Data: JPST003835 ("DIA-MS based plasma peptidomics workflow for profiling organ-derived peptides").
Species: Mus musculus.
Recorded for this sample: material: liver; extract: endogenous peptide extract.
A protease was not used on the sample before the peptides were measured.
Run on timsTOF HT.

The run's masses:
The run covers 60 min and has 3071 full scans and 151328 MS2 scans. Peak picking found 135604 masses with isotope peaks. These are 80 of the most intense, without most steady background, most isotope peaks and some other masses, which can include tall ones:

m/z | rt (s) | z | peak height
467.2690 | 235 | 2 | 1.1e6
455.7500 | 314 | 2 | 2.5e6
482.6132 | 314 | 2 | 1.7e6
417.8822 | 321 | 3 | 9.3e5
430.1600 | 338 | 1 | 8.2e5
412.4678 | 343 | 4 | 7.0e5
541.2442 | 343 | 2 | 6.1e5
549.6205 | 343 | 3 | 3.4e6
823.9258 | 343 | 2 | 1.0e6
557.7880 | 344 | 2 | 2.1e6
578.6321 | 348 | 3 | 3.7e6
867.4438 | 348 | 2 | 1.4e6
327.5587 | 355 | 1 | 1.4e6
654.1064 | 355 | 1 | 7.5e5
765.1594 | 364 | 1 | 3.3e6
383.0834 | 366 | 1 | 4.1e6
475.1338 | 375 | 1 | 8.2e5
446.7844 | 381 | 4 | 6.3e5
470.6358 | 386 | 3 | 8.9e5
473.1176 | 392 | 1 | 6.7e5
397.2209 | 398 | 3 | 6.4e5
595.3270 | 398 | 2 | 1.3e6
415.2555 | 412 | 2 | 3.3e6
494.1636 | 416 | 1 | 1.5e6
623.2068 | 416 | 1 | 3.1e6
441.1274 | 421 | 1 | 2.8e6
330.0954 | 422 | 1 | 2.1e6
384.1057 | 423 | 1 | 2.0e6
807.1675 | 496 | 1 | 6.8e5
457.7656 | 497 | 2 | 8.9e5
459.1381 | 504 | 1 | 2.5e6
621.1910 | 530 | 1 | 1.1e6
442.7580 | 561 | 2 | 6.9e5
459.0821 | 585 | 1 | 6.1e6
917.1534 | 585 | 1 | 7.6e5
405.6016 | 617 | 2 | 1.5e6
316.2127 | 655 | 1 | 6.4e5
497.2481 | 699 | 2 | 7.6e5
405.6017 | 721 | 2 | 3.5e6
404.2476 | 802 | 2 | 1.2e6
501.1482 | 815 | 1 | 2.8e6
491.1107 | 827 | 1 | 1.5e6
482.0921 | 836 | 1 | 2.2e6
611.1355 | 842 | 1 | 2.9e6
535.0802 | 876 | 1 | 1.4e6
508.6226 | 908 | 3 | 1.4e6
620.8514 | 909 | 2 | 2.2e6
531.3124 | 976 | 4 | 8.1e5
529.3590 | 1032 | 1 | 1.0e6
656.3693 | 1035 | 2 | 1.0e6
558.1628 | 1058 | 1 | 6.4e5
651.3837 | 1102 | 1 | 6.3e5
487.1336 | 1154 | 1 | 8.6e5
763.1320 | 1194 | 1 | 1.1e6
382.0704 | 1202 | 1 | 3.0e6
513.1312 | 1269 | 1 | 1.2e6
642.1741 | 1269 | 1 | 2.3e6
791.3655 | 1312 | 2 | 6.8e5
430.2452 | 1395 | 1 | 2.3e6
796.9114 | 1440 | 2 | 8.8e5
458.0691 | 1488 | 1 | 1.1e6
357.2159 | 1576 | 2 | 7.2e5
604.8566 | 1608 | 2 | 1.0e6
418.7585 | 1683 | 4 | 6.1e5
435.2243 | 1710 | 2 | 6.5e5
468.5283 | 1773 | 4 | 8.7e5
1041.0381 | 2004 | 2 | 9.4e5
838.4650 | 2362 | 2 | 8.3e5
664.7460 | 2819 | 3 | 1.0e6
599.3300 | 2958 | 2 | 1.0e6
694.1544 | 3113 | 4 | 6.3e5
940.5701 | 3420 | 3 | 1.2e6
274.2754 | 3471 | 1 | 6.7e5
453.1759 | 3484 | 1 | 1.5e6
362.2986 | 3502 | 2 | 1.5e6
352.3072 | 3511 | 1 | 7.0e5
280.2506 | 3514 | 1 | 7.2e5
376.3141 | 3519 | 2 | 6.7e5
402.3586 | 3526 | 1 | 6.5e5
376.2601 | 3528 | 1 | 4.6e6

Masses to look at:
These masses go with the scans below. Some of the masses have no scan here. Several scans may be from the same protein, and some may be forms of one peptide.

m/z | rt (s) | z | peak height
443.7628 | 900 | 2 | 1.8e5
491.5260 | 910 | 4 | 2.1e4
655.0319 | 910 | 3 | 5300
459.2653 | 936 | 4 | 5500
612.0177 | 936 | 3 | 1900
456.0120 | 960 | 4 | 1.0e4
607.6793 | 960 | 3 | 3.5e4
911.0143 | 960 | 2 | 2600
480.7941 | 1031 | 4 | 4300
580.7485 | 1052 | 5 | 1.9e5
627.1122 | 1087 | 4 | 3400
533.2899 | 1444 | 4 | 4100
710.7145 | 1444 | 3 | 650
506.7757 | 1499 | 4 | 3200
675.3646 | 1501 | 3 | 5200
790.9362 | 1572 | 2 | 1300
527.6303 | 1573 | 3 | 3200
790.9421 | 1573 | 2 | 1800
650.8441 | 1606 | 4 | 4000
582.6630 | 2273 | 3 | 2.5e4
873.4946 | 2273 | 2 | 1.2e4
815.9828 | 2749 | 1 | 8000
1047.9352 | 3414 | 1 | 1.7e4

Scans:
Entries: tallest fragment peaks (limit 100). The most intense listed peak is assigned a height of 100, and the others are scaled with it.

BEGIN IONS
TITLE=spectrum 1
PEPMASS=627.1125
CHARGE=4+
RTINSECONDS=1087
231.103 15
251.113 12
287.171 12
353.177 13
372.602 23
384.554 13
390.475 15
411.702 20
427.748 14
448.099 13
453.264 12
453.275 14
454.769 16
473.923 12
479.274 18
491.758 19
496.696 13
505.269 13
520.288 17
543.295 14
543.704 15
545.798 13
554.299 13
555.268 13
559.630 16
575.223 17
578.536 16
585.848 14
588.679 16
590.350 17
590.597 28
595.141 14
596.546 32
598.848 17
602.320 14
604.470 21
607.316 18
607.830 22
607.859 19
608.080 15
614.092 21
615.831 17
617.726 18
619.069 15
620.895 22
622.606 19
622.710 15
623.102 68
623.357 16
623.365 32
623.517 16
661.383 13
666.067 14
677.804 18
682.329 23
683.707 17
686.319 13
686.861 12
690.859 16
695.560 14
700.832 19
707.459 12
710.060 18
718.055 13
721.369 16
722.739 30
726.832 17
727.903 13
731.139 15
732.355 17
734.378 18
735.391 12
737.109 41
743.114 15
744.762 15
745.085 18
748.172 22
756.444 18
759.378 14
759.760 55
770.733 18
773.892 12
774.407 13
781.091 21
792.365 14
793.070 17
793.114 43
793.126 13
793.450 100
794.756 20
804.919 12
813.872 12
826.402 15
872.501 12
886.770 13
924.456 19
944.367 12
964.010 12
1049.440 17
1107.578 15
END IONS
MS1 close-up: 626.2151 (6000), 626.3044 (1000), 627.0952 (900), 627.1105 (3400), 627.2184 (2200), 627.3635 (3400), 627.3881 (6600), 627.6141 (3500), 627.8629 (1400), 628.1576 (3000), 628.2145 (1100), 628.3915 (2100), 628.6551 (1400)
Fragment assignments:
ion	m/z
y5	607.316
y8^2	453.264
y10	1107.578
y10^2	554.299
y22^3	793.114
b11^2	607.859
b11-18^2	598.848
parent-18^4	622.606
y22^3 13C	793.450
Proposed peptides:
1. KTLVTRTQGTKIASDGLKGRVFE: 60%

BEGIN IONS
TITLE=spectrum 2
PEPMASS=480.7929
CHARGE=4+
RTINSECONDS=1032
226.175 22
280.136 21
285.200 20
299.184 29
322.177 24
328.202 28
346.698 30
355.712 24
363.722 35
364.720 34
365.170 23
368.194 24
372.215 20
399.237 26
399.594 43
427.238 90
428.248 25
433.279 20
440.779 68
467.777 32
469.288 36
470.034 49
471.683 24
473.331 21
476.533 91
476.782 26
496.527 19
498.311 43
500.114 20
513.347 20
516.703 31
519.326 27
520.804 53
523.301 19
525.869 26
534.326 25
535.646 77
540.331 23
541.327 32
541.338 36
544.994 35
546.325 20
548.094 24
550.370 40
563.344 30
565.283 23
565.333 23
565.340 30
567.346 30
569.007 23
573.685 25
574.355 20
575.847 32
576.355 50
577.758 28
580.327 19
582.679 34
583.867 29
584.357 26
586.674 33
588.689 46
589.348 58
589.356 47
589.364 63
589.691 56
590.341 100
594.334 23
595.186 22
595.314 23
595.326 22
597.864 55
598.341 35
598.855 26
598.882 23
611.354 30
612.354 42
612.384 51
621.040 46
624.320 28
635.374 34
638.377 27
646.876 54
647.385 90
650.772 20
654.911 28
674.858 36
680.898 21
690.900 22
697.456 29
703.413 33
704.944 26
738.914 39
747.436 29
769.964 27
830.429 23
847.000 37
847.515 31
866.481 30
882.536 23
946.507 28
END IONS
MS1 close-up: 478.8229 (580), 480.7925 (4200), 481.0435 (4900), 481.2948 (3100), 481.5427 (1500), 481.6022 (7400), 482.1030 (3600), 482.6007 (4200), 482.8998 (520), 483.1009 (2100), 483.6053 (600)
Fragment assignments:
ion	m/z
y6^2	363.722
y9^2	520.804
y10^2	598.855
y12^2	690.900
y14^3	541.327
y15^2	847.000
y16^2	882.536
y16^3	588.689
b3	299.184
b4	427.238
b5	540.331
b6	611.354
b8^2	440.779
b11^2	597.864
b13^2	703.413
b14^2	738.914
b15^3	544.994
b16^3	582.679
y4-17	498.311
y5-17	612.354
y10-17^2	590.341
y11-17^2	646.876
b5-17	523.301
b6-17	594.334
b11-17^2	589.348
parent-17^4	476.533
parent-17^4 13C	476.782
Proposed peptides:
1. RAAQLAIRVTNPNARLR: 99%

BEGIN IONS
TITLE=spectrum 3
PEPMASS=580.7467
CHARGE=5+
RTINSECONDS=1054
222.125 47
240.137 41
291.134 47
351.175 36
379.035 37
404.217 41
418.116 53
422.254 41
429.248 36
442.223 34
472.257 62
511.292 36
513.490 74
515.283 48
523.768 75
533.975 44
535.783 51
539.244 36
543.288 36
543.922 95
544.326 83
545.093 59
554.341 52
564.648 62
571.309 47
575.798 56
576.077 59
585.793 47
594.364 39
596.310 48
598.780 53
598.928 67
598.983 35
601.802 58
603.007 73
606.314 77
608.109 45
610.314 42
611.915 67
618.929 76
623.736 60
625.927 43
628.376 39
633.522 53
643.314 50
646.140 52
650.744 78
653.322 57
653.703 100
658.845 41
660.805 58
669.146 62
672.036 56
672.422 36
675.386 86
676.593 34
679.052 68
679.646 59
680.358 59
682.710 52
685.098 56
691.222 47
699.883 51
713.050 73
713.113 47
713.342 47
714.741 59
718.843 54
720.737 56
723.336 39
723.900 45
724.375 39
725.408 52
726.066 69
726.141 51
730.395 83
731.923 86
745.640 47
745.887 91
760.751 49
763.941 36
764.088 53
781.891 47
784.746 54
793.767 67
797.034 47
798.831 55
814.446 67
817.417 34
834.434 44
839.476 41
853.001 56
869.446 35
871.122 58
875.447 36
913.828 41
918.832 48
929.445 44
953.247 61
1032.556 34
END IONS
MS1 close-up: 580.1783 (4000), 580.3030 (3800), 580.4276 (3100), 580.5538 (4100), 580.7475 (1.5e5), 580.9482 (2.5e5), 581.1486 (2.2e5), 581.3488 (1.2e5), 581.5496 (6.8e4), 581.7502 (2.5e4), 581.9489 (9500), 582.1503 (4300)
Fragment assignments: none made
Proposed peptides: none found

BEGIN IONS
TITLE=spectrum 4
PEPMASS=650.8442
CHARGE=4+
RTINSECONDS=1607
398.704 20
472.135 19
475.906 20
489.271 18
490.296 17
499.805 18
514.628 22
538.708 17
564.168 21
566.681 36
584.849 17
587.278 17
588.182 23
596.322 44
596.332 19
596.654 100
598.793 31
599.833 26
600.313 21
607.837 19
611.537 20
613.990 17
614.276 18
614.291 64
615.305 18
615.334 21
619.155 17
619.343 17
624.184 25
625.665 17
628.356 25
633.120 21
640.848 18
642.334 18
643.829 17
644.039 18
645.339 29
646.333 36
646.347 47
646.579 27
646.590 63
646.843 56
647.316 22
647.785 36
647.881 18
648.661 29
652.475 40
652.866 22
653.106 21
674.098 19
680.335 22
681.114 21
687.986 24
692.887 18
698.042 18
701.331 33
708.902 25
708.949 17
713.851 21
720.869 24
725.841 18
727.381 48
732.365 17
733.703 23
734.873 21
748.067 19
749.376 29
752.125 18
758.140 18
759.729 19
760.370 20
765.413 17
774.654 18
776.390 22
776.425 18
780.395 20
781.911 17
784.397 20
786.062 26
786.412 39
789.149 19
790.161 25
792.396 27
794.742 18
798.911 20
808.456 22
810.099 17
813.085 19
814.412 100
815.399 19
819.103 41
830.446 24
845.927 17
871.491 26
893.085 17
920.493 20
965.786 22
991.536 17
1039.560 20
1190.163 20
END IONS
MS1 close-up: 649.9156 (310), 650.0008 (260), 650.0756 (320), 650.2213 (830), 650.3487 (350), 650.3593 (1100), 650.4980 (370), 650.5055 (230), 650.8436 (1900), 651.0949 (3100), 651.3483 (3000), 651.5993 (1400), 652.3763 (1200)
Fragment assignments:
ion	m/z
y5	645.339
y6	792.396
y7	920.493
y8	991.536
y11^2	652.866
y15^3	596.322
b6	614.291
b7	727.381
b8	814.412
b10	1039.560
b13^3	475.906
b8-18^2	398.704
a8	786.412
parent-18^4	646.333
parent-17^4	646.590
parent-18^4 13C	646.579
parent-17^4 13C	646.843
Proposed peptides:
1. [+42.0106]-SGRVGDLSPKQEEALAKFRENVQ: 90%

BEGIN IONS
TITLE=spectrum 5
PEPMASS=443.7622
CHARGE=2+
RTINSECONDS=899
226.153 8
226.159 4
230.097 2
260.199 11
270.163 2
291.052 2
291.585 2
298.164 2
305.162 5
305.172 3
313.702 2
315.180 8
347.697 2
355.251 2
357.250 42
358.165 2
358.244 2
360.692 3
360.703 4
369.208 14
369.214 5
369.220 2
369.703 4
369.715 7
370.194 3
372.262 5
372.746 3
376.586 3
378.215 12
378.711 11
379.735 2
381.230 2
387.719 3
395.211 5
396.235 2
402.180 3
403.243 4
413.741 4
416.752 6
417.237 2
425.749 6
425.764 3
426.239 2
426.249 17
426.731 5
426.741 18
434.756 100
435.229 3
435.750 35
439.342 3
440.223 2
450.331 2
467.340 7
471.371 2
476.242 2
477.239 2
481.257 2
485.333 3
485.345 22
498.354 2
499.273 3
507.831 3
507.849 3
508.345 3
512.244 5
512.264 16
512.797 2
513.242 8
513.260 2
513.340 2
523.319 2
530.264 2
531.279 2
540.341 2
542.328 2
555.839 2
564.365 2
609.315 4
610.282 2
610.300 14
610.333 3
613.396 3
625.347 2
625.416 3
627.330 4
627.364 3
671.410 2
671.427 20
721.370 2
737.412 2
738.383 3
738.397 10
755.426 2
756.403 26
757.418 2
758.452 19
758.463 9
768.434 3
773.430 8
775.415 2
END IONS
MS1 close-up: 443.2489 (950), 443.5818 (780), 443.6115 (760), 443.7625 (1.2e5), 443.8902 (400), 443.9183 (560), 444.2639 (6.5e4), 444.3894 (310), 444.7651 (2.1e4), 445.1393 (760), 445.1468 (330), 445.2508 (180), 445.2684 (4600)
Fragment assignments:
ion	m/z
y2	260.199
y3	357.250
y4	485.345
y5	671.427
y6	758.452
y6^2	379.735
b3	402.180
b4	530.264
b5	627.330
b6	755.426
b6^2	378.215
b4-18	512.264
b4-17	513.242
b5-18	609.315
b5-17	610.300
b5-18^2	305.162
b6-18	737.412
b6-17	738.397
b6-18^2	369.208
b6-17^2	369.703
parent-18^2	434.756
internal-WK	315.180
Proposed peptides:
1. QSWKPKL: 90%

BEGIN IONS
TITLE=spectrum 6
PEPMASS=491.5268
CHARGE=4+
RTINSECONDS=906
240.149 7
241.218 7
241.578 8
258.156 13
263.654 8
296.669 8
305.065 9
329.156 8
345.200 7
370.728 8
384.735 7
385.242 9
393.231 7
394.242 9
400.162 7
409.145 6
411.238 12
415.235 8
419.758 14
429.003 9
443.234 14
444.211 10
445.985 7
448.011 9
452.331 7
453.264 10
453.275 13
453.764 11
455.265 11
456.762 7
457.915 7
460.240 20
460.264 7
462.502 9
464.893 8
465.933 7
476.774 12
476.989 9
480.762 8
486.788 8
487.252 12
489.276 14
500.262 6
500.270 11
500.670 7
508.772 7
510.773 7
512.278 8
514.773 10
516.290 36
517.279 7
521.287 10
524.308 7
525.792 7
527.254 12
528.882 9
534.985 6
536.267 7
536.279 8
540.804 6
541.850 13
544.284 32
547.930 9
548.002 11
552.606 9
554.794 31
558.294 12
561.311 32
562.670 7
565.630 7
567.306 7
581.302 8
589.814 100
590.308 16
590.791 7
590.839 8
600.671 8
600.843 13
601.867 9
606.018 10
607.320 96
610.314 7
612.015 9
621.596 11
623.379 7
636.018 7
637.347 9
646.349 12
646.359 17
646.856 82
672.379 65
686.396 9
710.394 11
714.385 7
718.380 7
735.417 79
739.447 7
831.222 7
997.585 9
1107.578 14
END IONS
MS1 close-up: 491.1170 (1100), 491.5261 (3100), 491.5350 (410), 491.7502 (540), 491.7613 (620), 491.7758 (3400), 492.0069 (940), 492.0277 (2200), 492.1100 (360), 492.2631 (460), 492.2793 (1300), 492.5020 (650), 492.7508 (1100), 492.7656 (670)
Fragment assignments:
ion	m/z
y5	607.320
y6	735.417
y8^2	453.264
y9^2	510.773
y10	1107.578
y11^2	589.814
y12^2	646.349
y13^2	710.394
b2	258.156
b4	443.234
b5	544.284
b6	672.379
b7^2	393.231
b11^2	558.294
b17^3	606.018
y6-17	718.380
y11-17^2	581.302
y12-18^2	637.347
b2-18	240.149
b5-17	527.254
a5	516.290
internal-GRVF	460.264
y8^2 13C	453.764
Proposed peptides:
1. RTQGTKIASDGLKGRVFE: 99%

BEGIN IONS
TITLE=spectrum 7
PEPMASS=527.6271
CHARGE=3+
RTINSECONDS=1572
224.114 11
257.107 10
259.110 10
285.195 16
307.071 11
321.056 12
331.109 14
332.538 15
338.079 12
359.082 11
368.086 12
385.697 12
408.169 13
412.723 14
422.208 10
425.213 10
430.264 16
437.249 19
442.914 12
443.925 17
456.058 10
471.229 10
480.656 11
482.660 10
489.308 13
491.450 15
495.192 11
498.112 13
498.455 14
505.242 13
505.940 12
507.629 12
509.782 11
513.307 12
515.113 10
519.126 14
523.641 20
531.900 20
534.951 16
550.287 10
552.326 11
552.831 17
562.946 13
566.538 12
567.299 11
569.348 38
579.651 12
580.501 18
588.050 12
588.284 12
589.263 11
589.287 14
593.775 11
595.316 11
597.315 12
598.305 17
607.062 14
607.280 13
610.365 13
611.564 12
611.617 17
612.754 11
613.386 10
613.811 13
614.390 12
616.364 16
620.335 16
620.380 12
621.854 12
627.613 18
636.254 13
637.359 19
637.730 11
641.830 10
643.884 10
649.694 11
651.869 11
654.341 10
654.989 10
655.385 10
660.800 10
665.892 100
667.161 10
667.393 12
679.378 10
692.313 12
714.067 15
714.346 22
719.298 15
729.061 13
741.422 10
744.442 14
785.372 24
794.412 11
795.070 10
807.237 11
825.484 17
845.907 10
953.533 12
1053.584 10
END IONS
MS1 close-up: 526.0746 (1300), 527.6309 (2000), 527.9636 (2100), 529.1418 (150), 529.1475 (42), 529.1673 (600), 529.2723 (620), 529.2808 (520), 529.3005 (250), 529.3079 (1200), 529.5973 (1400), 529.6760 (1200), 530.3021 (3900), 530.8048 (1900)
Fragment assignments:
ion	m/z
y4	489.308
y10^2	552.326
y11^2	616.364
y12^2	665.892
b5	607.280
b11^2	595.316
b12^2	651.869
b5-18	589.263
Proposed peptides:
1. SYVQEKTAGKPILF: 90%

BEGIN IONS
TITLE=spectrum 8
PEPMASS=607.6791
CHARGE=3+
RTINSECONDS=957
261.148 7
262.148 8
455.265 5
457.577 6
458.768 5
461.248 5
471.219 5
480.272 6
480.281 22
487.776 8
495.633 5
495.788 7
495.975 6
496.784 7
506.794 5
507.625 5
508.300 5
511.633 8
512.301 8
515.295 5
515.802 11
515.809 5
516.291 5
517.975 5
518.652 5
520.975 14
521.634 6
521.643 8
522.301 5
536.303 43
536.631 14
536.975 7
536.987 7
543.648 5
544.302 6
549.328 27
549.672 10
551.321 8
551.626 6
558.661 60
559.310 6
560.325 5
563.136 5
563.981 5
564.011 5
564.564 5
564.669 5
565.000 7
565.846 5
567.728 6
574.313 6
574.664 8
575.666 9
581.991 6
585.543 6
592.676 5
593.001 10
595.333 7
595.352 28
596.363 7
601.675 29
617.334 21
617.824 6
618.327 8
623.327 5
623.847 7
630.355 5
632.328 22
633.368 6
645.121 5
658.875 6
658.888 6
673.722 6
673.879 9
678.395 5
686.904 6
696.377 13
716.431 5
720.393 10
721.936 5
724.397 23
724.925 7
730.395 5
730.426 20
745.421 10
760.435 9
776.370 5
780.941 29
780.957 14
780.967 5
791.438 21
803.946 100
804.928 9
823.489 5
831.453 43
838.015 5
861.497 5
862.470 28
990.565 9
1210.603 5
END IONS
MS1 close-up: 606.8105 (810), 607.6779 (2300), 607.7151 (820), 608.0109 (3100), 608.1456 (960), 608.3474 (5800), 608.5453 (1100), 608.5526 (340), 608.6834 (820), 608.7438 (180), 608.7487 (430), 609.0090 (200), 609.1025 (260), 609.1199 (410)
Fragment assignments:
ion	m/z
y2	261.148
y5	633.368
y6	720.393
y7	791.438
y8	862.470
y9	990.565
y9^2	495.788
y11^2	595.352
y13^2	696.377
y14^2	760.435
y15^2	803.946
y15^3	536.303
b6	632.328
b8	831.453
b9^2	480.281
b10^2	515.802
b11^2	551.321
b13^2	658.875
b14^2	724.397
b15^2	780.941
b10-18^2	506.794
parent-18^3	601.675
Proposed peptides:
1. TLSKSDAKKAASKMLLE: 99%

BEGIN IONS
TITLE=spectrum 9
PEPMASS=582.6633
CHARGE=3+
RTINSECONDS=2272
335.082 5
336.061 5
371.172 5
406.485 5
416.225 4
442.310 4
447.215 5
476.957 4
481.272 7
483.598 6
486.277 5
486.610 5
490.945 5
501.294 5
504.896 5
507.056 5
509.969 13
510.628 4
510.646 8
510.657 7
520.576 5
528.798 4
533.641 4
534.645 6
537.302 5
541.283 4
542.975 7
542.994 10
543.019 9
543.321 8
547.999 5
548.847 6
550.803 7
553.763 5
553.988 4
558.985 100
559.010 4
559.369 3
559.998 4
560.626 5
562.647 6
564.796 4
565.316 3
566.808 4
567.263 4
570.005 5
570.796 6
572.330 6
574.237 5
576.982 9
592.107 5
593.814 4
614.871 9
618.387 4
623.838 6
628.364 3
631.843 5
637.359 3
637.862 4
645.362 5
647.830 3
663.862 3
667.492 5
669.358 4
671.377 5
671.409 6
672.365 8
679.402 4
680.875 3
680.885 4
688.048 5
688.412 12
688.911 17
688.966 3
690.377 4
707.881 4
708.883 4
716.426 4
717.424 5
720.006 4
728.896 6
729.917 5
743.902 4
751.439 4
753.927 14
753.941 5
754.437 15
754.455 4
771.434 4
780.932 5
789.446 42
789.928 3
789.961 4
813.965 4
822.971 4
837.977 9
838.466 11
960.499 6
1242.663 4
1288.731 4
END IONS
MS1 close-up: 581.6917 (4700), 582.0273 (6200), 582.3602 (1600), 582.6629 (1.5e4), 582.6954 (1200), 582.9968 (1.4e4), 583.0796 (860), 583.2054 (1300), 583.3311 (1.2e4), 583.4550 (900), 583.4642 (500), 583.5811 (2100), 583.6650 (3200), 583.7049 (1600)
Fragment assignments:
ion	m/z
y6	618.387
y11^2	614.871
y12^2	688.412
y13^2	753.927
y14^2	789.446
y15^2	837.977
y15^3	558.985
b4	371.172
b10^2	564.796
b13^2	707.881
b15^2	813.965
y10-18^2	548.847
y12-18^2	679.402
y14-17^2	780.932
parent-17^3	576.982
y12^2 13C	688.911
Proposed peptides:
1. APAMFNIRNIGKTLVT: 99%

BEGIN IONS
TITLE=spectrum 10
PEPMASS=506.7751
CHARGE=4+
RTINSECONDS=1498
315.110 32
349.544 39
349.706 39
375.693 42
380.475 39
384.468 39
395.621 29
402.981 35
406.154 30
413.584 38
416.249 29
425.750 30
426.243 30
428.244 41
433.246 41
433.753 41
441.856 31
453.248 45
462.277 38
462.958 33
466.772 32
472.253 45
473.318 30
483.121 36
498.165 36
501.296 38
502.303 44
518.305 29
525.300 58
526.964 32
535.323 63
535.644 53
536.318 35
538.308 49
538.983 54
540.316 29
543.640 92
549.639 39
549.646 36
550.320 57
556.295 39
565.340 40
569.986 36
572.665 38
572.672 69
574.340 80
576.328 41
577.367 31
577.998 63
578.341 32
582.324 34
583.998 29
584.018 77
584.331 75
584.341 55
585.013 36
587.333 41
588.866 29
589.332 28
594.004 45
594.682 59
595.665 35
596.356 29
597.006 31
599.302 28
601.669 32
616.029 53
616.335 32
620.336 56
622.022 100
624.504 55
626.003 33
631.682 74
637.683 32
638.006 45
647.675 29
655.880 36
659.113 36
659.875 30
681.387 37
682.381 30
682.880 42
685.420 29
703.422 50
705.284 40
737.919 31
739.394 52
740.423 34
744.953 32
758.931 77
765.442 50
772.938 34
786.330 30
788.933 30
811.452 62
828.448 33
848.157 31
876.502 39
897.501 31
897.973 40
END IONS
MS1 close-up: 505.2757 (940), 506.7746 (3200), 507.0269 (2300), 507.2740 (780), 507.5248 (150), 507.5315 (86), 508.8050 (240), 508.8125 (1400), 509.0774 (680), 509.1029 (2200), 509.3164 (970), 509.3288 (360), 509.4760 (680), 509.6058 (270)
Fragment assignments:
ion	m/z
y16^3	637.683
b5	599.302
b7	828.448
b9^2	535.323
b12^2	737.919
b14^3	549.639
Proposed peptides:
1. [+42.0106]-AEDIKTKIKNYKTAPFD: 90%

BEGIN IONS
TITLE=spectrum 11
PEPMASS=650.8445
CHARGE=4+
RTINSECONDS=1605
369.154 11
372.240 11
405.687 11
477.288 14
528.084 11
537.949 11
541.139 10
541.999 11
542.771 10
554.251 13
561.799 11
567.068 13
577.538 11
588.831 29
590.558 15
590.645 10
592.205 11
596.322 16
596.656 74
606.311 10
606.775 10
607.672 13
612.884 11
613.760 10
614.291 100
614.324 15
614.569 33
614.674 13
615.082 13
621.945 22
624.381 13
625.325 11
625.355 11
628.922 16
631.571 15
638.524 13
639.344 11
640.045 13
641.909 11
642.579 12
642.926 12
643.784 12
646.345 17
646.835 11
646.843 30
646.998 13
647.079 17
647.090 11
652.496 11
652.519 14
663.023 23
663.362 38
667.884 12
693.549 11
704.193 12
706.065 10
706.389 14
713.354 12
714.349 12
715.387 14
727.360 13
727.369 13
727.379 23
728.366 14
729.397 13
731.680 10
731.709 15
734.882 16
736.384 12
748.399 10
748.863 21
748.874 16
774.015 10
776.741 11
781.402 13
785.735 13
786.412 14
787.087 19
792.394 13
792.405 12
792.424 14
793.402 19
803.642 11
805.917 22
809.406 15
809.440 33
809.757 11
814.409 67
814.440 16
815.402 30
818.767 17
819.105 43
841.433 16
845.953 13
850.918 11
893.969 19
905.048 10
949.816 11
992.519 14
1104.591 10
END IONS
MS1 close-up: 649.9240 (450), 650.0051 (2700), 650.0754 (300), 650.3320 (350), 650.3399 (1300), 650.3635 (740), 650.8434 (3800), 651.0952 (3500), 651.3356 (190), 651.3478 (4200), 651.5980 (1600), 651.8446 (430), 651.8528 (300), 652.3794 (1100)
The same precursor as scan 4 and at about the same time. Recurring here: scan 4's b6, b7, b8, y6 and y15^3.
Fragment assignments:
ion	m/z
y6	792.405
y13^2	781.402
y15^2	893.969
y15^3	596.322
y16^3	625.325
y17^3	663.023
b6	614.291
b7	727.369
b8	814.409
b13^2	713.354
b14^2	748.874
b21^3	785.735
b22^3	818.767
a8	786.412
parent-18^4	646.345
y17^3 13C	663.362
b22^3 13C	819.105
Proposed peptides:
1. [+42.0106]-SGRVGDLSPKQEEALAKFRENVQ: 90%

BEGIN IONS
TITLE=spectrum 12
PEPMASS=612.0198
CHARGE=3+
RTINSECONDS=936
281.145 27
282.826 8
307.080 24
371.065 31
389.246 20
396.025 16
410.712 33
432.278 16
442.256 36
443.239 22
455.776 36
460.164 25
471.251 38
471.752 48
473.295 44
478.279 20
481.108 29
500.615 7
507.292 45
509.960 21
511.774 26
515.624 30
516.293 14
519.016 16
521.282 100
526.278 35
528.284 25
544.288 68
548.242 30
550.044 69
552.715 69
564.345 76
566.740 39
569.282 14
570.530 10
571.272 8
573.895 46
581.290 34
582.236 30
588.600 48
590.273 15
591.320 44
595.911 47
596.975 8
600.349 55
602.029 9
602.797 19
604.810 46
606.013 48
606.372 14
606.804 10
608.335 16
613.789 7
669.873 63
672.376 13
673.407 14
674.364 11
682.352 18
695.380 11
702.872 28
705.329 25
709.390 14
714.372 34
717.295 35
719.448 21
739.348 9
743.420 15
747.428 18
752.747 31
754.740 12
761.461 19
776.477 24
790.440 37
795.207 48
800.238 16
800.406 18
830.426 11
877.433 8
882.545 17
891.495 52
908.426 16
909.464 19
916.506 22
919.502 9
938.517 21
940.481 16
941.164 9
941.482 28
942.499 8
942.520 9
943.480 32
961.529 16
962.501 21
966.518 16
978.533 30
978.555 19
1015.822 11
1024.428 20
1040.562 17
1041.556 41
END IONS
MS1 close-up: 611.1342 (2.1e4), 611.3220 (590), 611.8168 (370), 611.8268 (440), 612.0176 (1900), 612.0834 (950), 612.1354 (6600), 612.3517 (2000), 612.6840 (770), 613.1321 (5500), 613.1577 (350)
Compared with scan 6, this peptide measures about 129.04 Da lighter. Shared peaks include scan 6's b4, b5 and b6. Shifted by that mass: scan 6's y5 to 478.279 (y4 here), y6 to 606.372 (y5 here), y10 to 978.533 (y9 here).
Fragment assignments:
ion	m/z
y4	478.279
y5	606.372
y6	719.448
y7	776.477
y8	891.495
y9	978.533
b4	443.239
b5	544.288
b6	672.376
y9-17	961.529
y10-18^2	516.293
b5-18	526.278
b10-18	1040.562
b13-18^2	669.873
parent-18^3	606.013
Proposed peptides:
1. RTQGTKIASDGLKGRVF: 99%

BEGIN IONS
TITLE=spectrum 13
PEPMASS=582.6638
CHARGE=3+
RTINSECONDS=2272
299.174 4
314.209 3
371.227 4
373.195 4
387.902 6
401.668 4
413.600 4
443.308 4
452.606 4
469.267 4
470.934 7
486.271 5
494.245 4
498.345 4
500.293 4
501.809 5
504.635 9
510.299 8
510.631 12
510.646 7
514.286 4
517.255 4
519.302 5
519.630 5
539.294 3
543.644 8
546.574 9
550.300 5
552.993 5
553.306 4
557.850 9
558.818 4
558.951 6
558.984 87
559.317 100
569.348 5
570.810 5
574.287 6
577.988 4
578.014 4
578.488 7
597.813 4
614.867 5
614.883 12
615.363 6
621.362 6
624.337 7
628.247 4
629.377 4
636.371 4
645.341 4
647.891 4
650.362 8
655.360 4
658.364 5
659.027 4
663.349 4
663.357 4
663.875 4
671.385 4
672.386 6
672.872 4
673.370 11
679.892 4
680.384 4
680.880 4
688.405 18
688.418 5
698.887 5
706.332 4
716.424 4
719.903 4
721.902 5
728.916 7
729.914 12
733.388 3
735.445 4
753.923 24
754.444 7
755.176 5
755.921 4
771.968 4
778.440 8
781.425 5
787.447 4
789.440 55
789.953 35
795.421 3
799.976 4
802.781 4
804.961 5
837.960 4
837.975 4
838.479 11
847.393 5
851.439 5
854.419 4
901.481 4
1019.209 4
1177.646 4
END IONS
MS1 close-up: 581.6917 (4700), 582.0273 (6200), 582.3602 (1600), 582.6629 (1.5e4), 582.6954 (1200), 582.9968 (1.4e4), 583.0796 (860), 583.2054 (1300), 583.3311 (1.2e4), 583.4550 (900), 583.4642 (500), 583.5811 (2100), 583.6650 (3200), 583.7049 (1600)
The same precursor as scan 9 and at about the same time. Shared peaks include scan 9's y11^2, y12^2, y13^2, y14^2, y15^2 and y15^3.
Fragment assignments:
ion	m/z
y10^2	557.850
y11^2	614.867
y12^2	688.405
y13^2	753.923
y14^2	789.440
y15^2	837.975
y15^3	558.984
b8	901.481
y3-18	314.209
y12-17^2	679.892
b13-18^2	698.887
b14-17^2	755.921
b15-18^2	804.961
y15^3 13C	559.317
y11^2 13C	615.363
Proposed peptides:
1. APAMFNIRNIGKTLVT: 90%

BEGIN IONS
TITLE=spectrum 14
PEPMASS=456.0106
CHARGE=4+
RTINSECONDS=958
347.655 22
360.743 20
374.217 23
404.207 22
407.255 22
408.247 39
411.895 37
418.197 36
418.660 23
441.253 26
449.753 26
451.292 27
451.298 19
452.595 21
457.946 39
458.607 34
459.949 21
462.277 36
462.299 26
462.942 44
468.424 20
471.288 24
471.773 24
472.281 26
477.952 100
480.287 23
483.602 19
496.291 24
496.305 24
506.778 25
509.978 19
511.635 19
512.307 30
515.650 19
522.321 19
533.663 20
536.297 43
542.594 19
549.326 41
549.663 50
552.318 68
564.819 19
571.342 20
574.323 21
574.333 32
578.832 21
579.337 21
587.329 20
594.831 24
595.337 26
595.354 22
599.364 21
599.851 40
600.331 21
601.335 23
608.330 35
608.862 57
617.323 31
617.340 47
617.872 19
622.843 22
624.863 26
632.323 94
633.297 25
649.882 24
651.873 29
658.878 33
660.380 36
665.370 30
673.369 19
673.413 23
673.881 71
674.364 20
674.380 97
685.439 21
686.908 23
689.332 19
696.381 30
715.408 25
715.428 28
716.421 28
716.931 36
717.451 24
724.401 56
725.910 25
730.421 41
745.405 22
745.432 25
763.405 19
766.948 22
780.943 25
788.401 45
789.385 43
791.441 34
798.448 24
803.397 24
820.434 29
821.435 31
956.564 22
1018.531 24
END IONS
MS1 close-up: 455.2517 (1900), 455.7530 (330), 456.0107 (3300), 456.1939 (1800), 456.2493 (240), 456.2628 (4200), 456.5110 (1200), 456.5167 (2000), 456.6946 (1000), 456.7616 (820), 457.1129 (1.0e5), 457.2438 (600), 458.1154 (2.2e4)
The same neutral mass as scan 8, at another charge and at about the same time. Recurring here: that scan's b9^2, b13^2, b14^2, b15^2, y7, y11^2, y13^2 and y15^3.
Fragment assignments:
ion	m/z
y7	791.441
y11^2	595.354
y13^2	696.381
y15^3	536.297
b6	632.323
b9^2	480.287
b12^2	594.831
b13^2	658.878
b14^2	724.401
b15^2	780.943
b9-17^2	471.773
b13-18^2	649.882
b14-18^2	715.408
b12^2 13C	595.337
Proposed peptides:
1. TLSKSDAKKAASKMLLE: 99%

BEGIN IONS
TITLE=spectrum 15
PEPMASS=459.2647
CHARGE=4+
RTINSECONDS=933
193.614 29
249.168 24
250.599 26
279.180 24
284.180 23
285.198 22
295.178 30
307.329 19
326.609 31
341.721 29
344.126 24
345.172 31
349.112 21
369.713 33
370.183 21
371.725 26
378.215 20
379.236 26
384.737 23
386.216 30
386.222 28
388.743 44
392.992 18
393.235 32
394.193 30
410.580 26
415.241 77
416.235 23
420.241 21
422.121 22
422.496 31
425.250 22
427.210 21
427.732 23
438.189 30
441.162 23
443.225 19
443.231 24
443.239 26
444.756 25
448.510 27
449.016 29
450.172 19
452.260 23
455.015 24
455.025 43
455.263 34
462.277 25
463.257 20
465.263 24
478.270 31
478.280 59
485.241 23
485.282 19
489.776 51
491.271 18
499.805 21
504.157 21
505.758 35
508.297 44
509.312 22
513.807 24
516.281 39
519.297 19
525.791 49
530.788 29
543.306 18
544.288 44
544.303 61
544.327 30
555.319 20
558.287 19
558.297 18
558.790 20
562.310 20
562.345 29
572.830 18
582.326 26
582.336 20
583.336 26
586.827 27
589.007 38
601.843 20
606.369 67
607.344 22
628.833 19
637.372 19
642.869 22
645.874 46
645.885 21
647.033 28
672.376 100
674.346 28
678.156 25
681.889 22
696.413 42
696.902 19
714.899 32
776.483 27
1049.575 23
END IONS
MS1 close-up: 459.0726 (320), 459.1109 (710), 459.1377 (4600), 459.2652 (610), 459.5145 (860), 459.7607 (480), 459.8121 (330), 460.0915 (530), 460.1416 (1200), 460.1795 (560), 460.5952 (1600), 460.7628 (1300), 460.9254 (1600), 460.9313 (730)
The same neutral mass as scan 12, at another charge and at about the same time. The peaks in common include that scan's b4, b5, b6, y4, y5 and y7.
Fragment assignments:
ion	m/z
y4	478.280
y5	606.369
y7	776.483
y7^2	388.743
y9^2	489.776
y10	1049.575
y12^2	645.885
y13^2	696.413
b3	386.216
b3^2	193.614
b4	443.239
b5	544.288
b6	672.376
b7^2	393.235
b11^2	558.297
y5-17^2	295.178
y10-18^2	516.281
y11-18^2	572.830
y12-17^2	637.372
b8-17^2	420.241
a4	415.241
parent-17^4	455.015
parent-17^4 13C	455.263
Proposed peptides:
1. RTQGTKIASDGLKGRVF: 99%

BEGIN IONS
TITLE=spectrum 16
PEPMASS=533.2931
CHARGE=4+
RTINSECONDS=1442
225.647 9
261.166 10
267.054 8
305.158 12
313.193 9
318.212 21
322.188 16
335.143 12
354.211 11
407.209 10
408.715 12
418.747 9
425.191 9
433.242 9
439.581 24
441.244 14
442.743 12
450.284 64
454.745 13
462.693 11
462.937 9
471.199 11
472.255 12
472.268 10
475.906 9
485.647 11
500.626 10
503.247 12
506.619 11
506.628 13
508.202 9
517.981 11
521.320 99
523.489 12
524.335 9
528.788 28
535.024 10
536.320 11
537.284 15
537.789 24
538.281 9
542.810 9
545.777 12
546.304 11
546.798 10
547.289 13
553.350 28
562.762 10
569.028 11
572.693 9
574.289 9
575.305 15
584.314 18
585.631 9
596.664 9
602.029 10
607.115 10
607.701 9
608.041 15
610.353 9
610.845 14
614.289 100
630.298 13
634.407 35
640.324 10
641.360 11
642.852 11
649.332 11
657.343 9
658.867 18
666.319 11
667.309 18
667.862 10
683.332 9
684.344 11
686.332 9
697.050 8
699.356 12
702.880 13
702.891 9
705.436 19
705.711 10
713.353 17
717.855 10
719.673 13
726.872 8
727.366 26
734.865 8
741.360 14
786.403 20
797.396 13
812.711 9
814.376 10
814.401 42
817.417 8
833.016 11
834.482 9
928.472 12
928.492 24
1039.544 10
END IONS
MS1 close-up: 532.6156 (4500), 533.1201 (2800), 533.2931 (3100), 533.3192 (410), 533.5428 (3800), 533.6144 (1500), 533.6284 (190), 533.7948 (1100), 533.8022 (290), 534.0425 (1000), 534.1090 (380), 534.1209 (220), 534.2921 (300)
Relative to scan 4, the neutral mass is about 470.20 Da lighter. The peaks in common include that scan's b6, b7, b8, b10 and b13^3. Shifted by that mass, divided by the ion's charge: that scan's y6 to 322.188 (y2 here), y7 to 450.284 (y3 here), y8 to 521.320 (y4 here), y15^3 to 439.581 (y11^3 here).
Fragment assignments:
ion	m/z
y2	322.188
y3	450.284
y3^2	225.647
y4	521.320
y4^2	261.166
y5	634.407
y6	705.436
y7	834.482
y9^2	546.304
y10^2	610.353
y11^2	658.867
y11^3	439.581
y16^3	596.664
b6	614.289
b7	727.366
b8	814.401
b10	1039.544
b11^2	584.314
b13^2	713.353
b13^3	475.906
b15^3	537.284
y2-17	305.158
y9-17^2	537.789
b11-18^2	575.305
b12-17^2	640.324
parent-18^4	528.788
internal-SPKQ	441.244
Proposed peptides:
1. [+42.0106]-SGRVGDLSPKQEEALAKFR: 99%

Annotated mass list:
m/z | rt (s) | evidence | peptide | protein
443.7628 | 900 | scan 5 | QSWKPKL | -
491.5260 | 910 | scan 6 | RTQGTKIASDGLKGRVFE | Rps3a
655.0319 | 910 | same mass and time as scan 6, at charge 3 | RTQGTKIASDGLKGRVFE | Rps3a
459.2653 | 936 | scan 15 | RTQGTKIASDGLKGRVF | Rps3a
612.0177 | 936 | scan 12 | RTQGTKIASDGLKGRVF | Rps3a
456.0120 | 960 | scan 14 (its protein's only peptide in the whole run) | TLSKSDAKKAASKMLLE | Chid1 (rests on one peptide)
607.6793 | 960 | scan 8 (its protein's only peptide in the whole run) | TLSKSDAKKAASKMLLE | Chid1 (rests on one peptide)
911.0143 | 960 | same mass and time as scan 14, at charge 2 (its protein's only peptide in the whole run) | TLSKSDAKKAASKMLLE | Chid1 (rests on one peptide)
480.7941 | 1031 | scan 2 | RAAQLAIRVTNPNARLR | Rpl32
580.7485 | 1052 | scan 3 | not assigned | -
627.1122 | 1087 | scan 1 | KTLVTRTQGTKIASDGLKGRVFE (uncertain) | Rps3a, if the peptide is right
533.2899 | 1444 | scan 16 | [+42.0106]-SGRVGDLSPKQEEALAKFR | Sec14l2
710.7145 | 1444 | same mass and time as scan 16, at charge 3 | [+42.0106]-SGRVGDLSPKQEEALAKFR | Sec14l2
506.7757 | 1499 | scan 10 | [+42.0106]-AEDIKTKIKNYKTAPFD | Cox6b1
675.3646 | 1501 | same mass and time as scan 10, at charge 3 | [+42.0106]-AEDIKTKIKNYKTAPFD | Cox6b1
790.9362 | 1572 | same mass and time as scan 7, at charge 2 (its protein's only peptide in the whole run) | SYVQEKTAGKPILF | Cert1 (rests on one peptide)
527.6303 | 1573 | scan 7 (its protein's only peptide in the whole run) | SYVQEKTAGKPILF | Cert1 (rests on one peptide)
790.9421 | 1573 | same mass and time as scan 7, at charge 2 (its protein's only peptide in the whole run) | SYVQEKTAGKPILF | Cert1 (rests on one peptide)
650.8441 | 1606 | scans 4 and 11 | [+42.0106]-SGRVGDLSPKQEEALAKFRENVQ | Sec14l2
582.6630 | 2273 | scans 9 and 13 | APAMFNIRNIGKTLVT | Rps3a
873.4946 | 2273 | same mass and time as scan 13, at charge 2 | APAMFNIRNIGKTLVT | Rps3a
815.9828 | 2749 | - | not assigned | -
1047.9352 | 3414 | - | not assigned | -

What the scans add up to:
- Scans 4, 11 and 16: 2 peptides of SEC14-like protein 2 (Sec14l2, Q99J08). These scans cover residues 2-24 of its 403 residues.
- Scans 6, 9, 12, 13 and 15: 3 peptides of Small ribosomal subunit protein eS1 (Rps3a, P97351). These scans cover residues 35-68 of its 264 residues. Scan 1 may belong here too.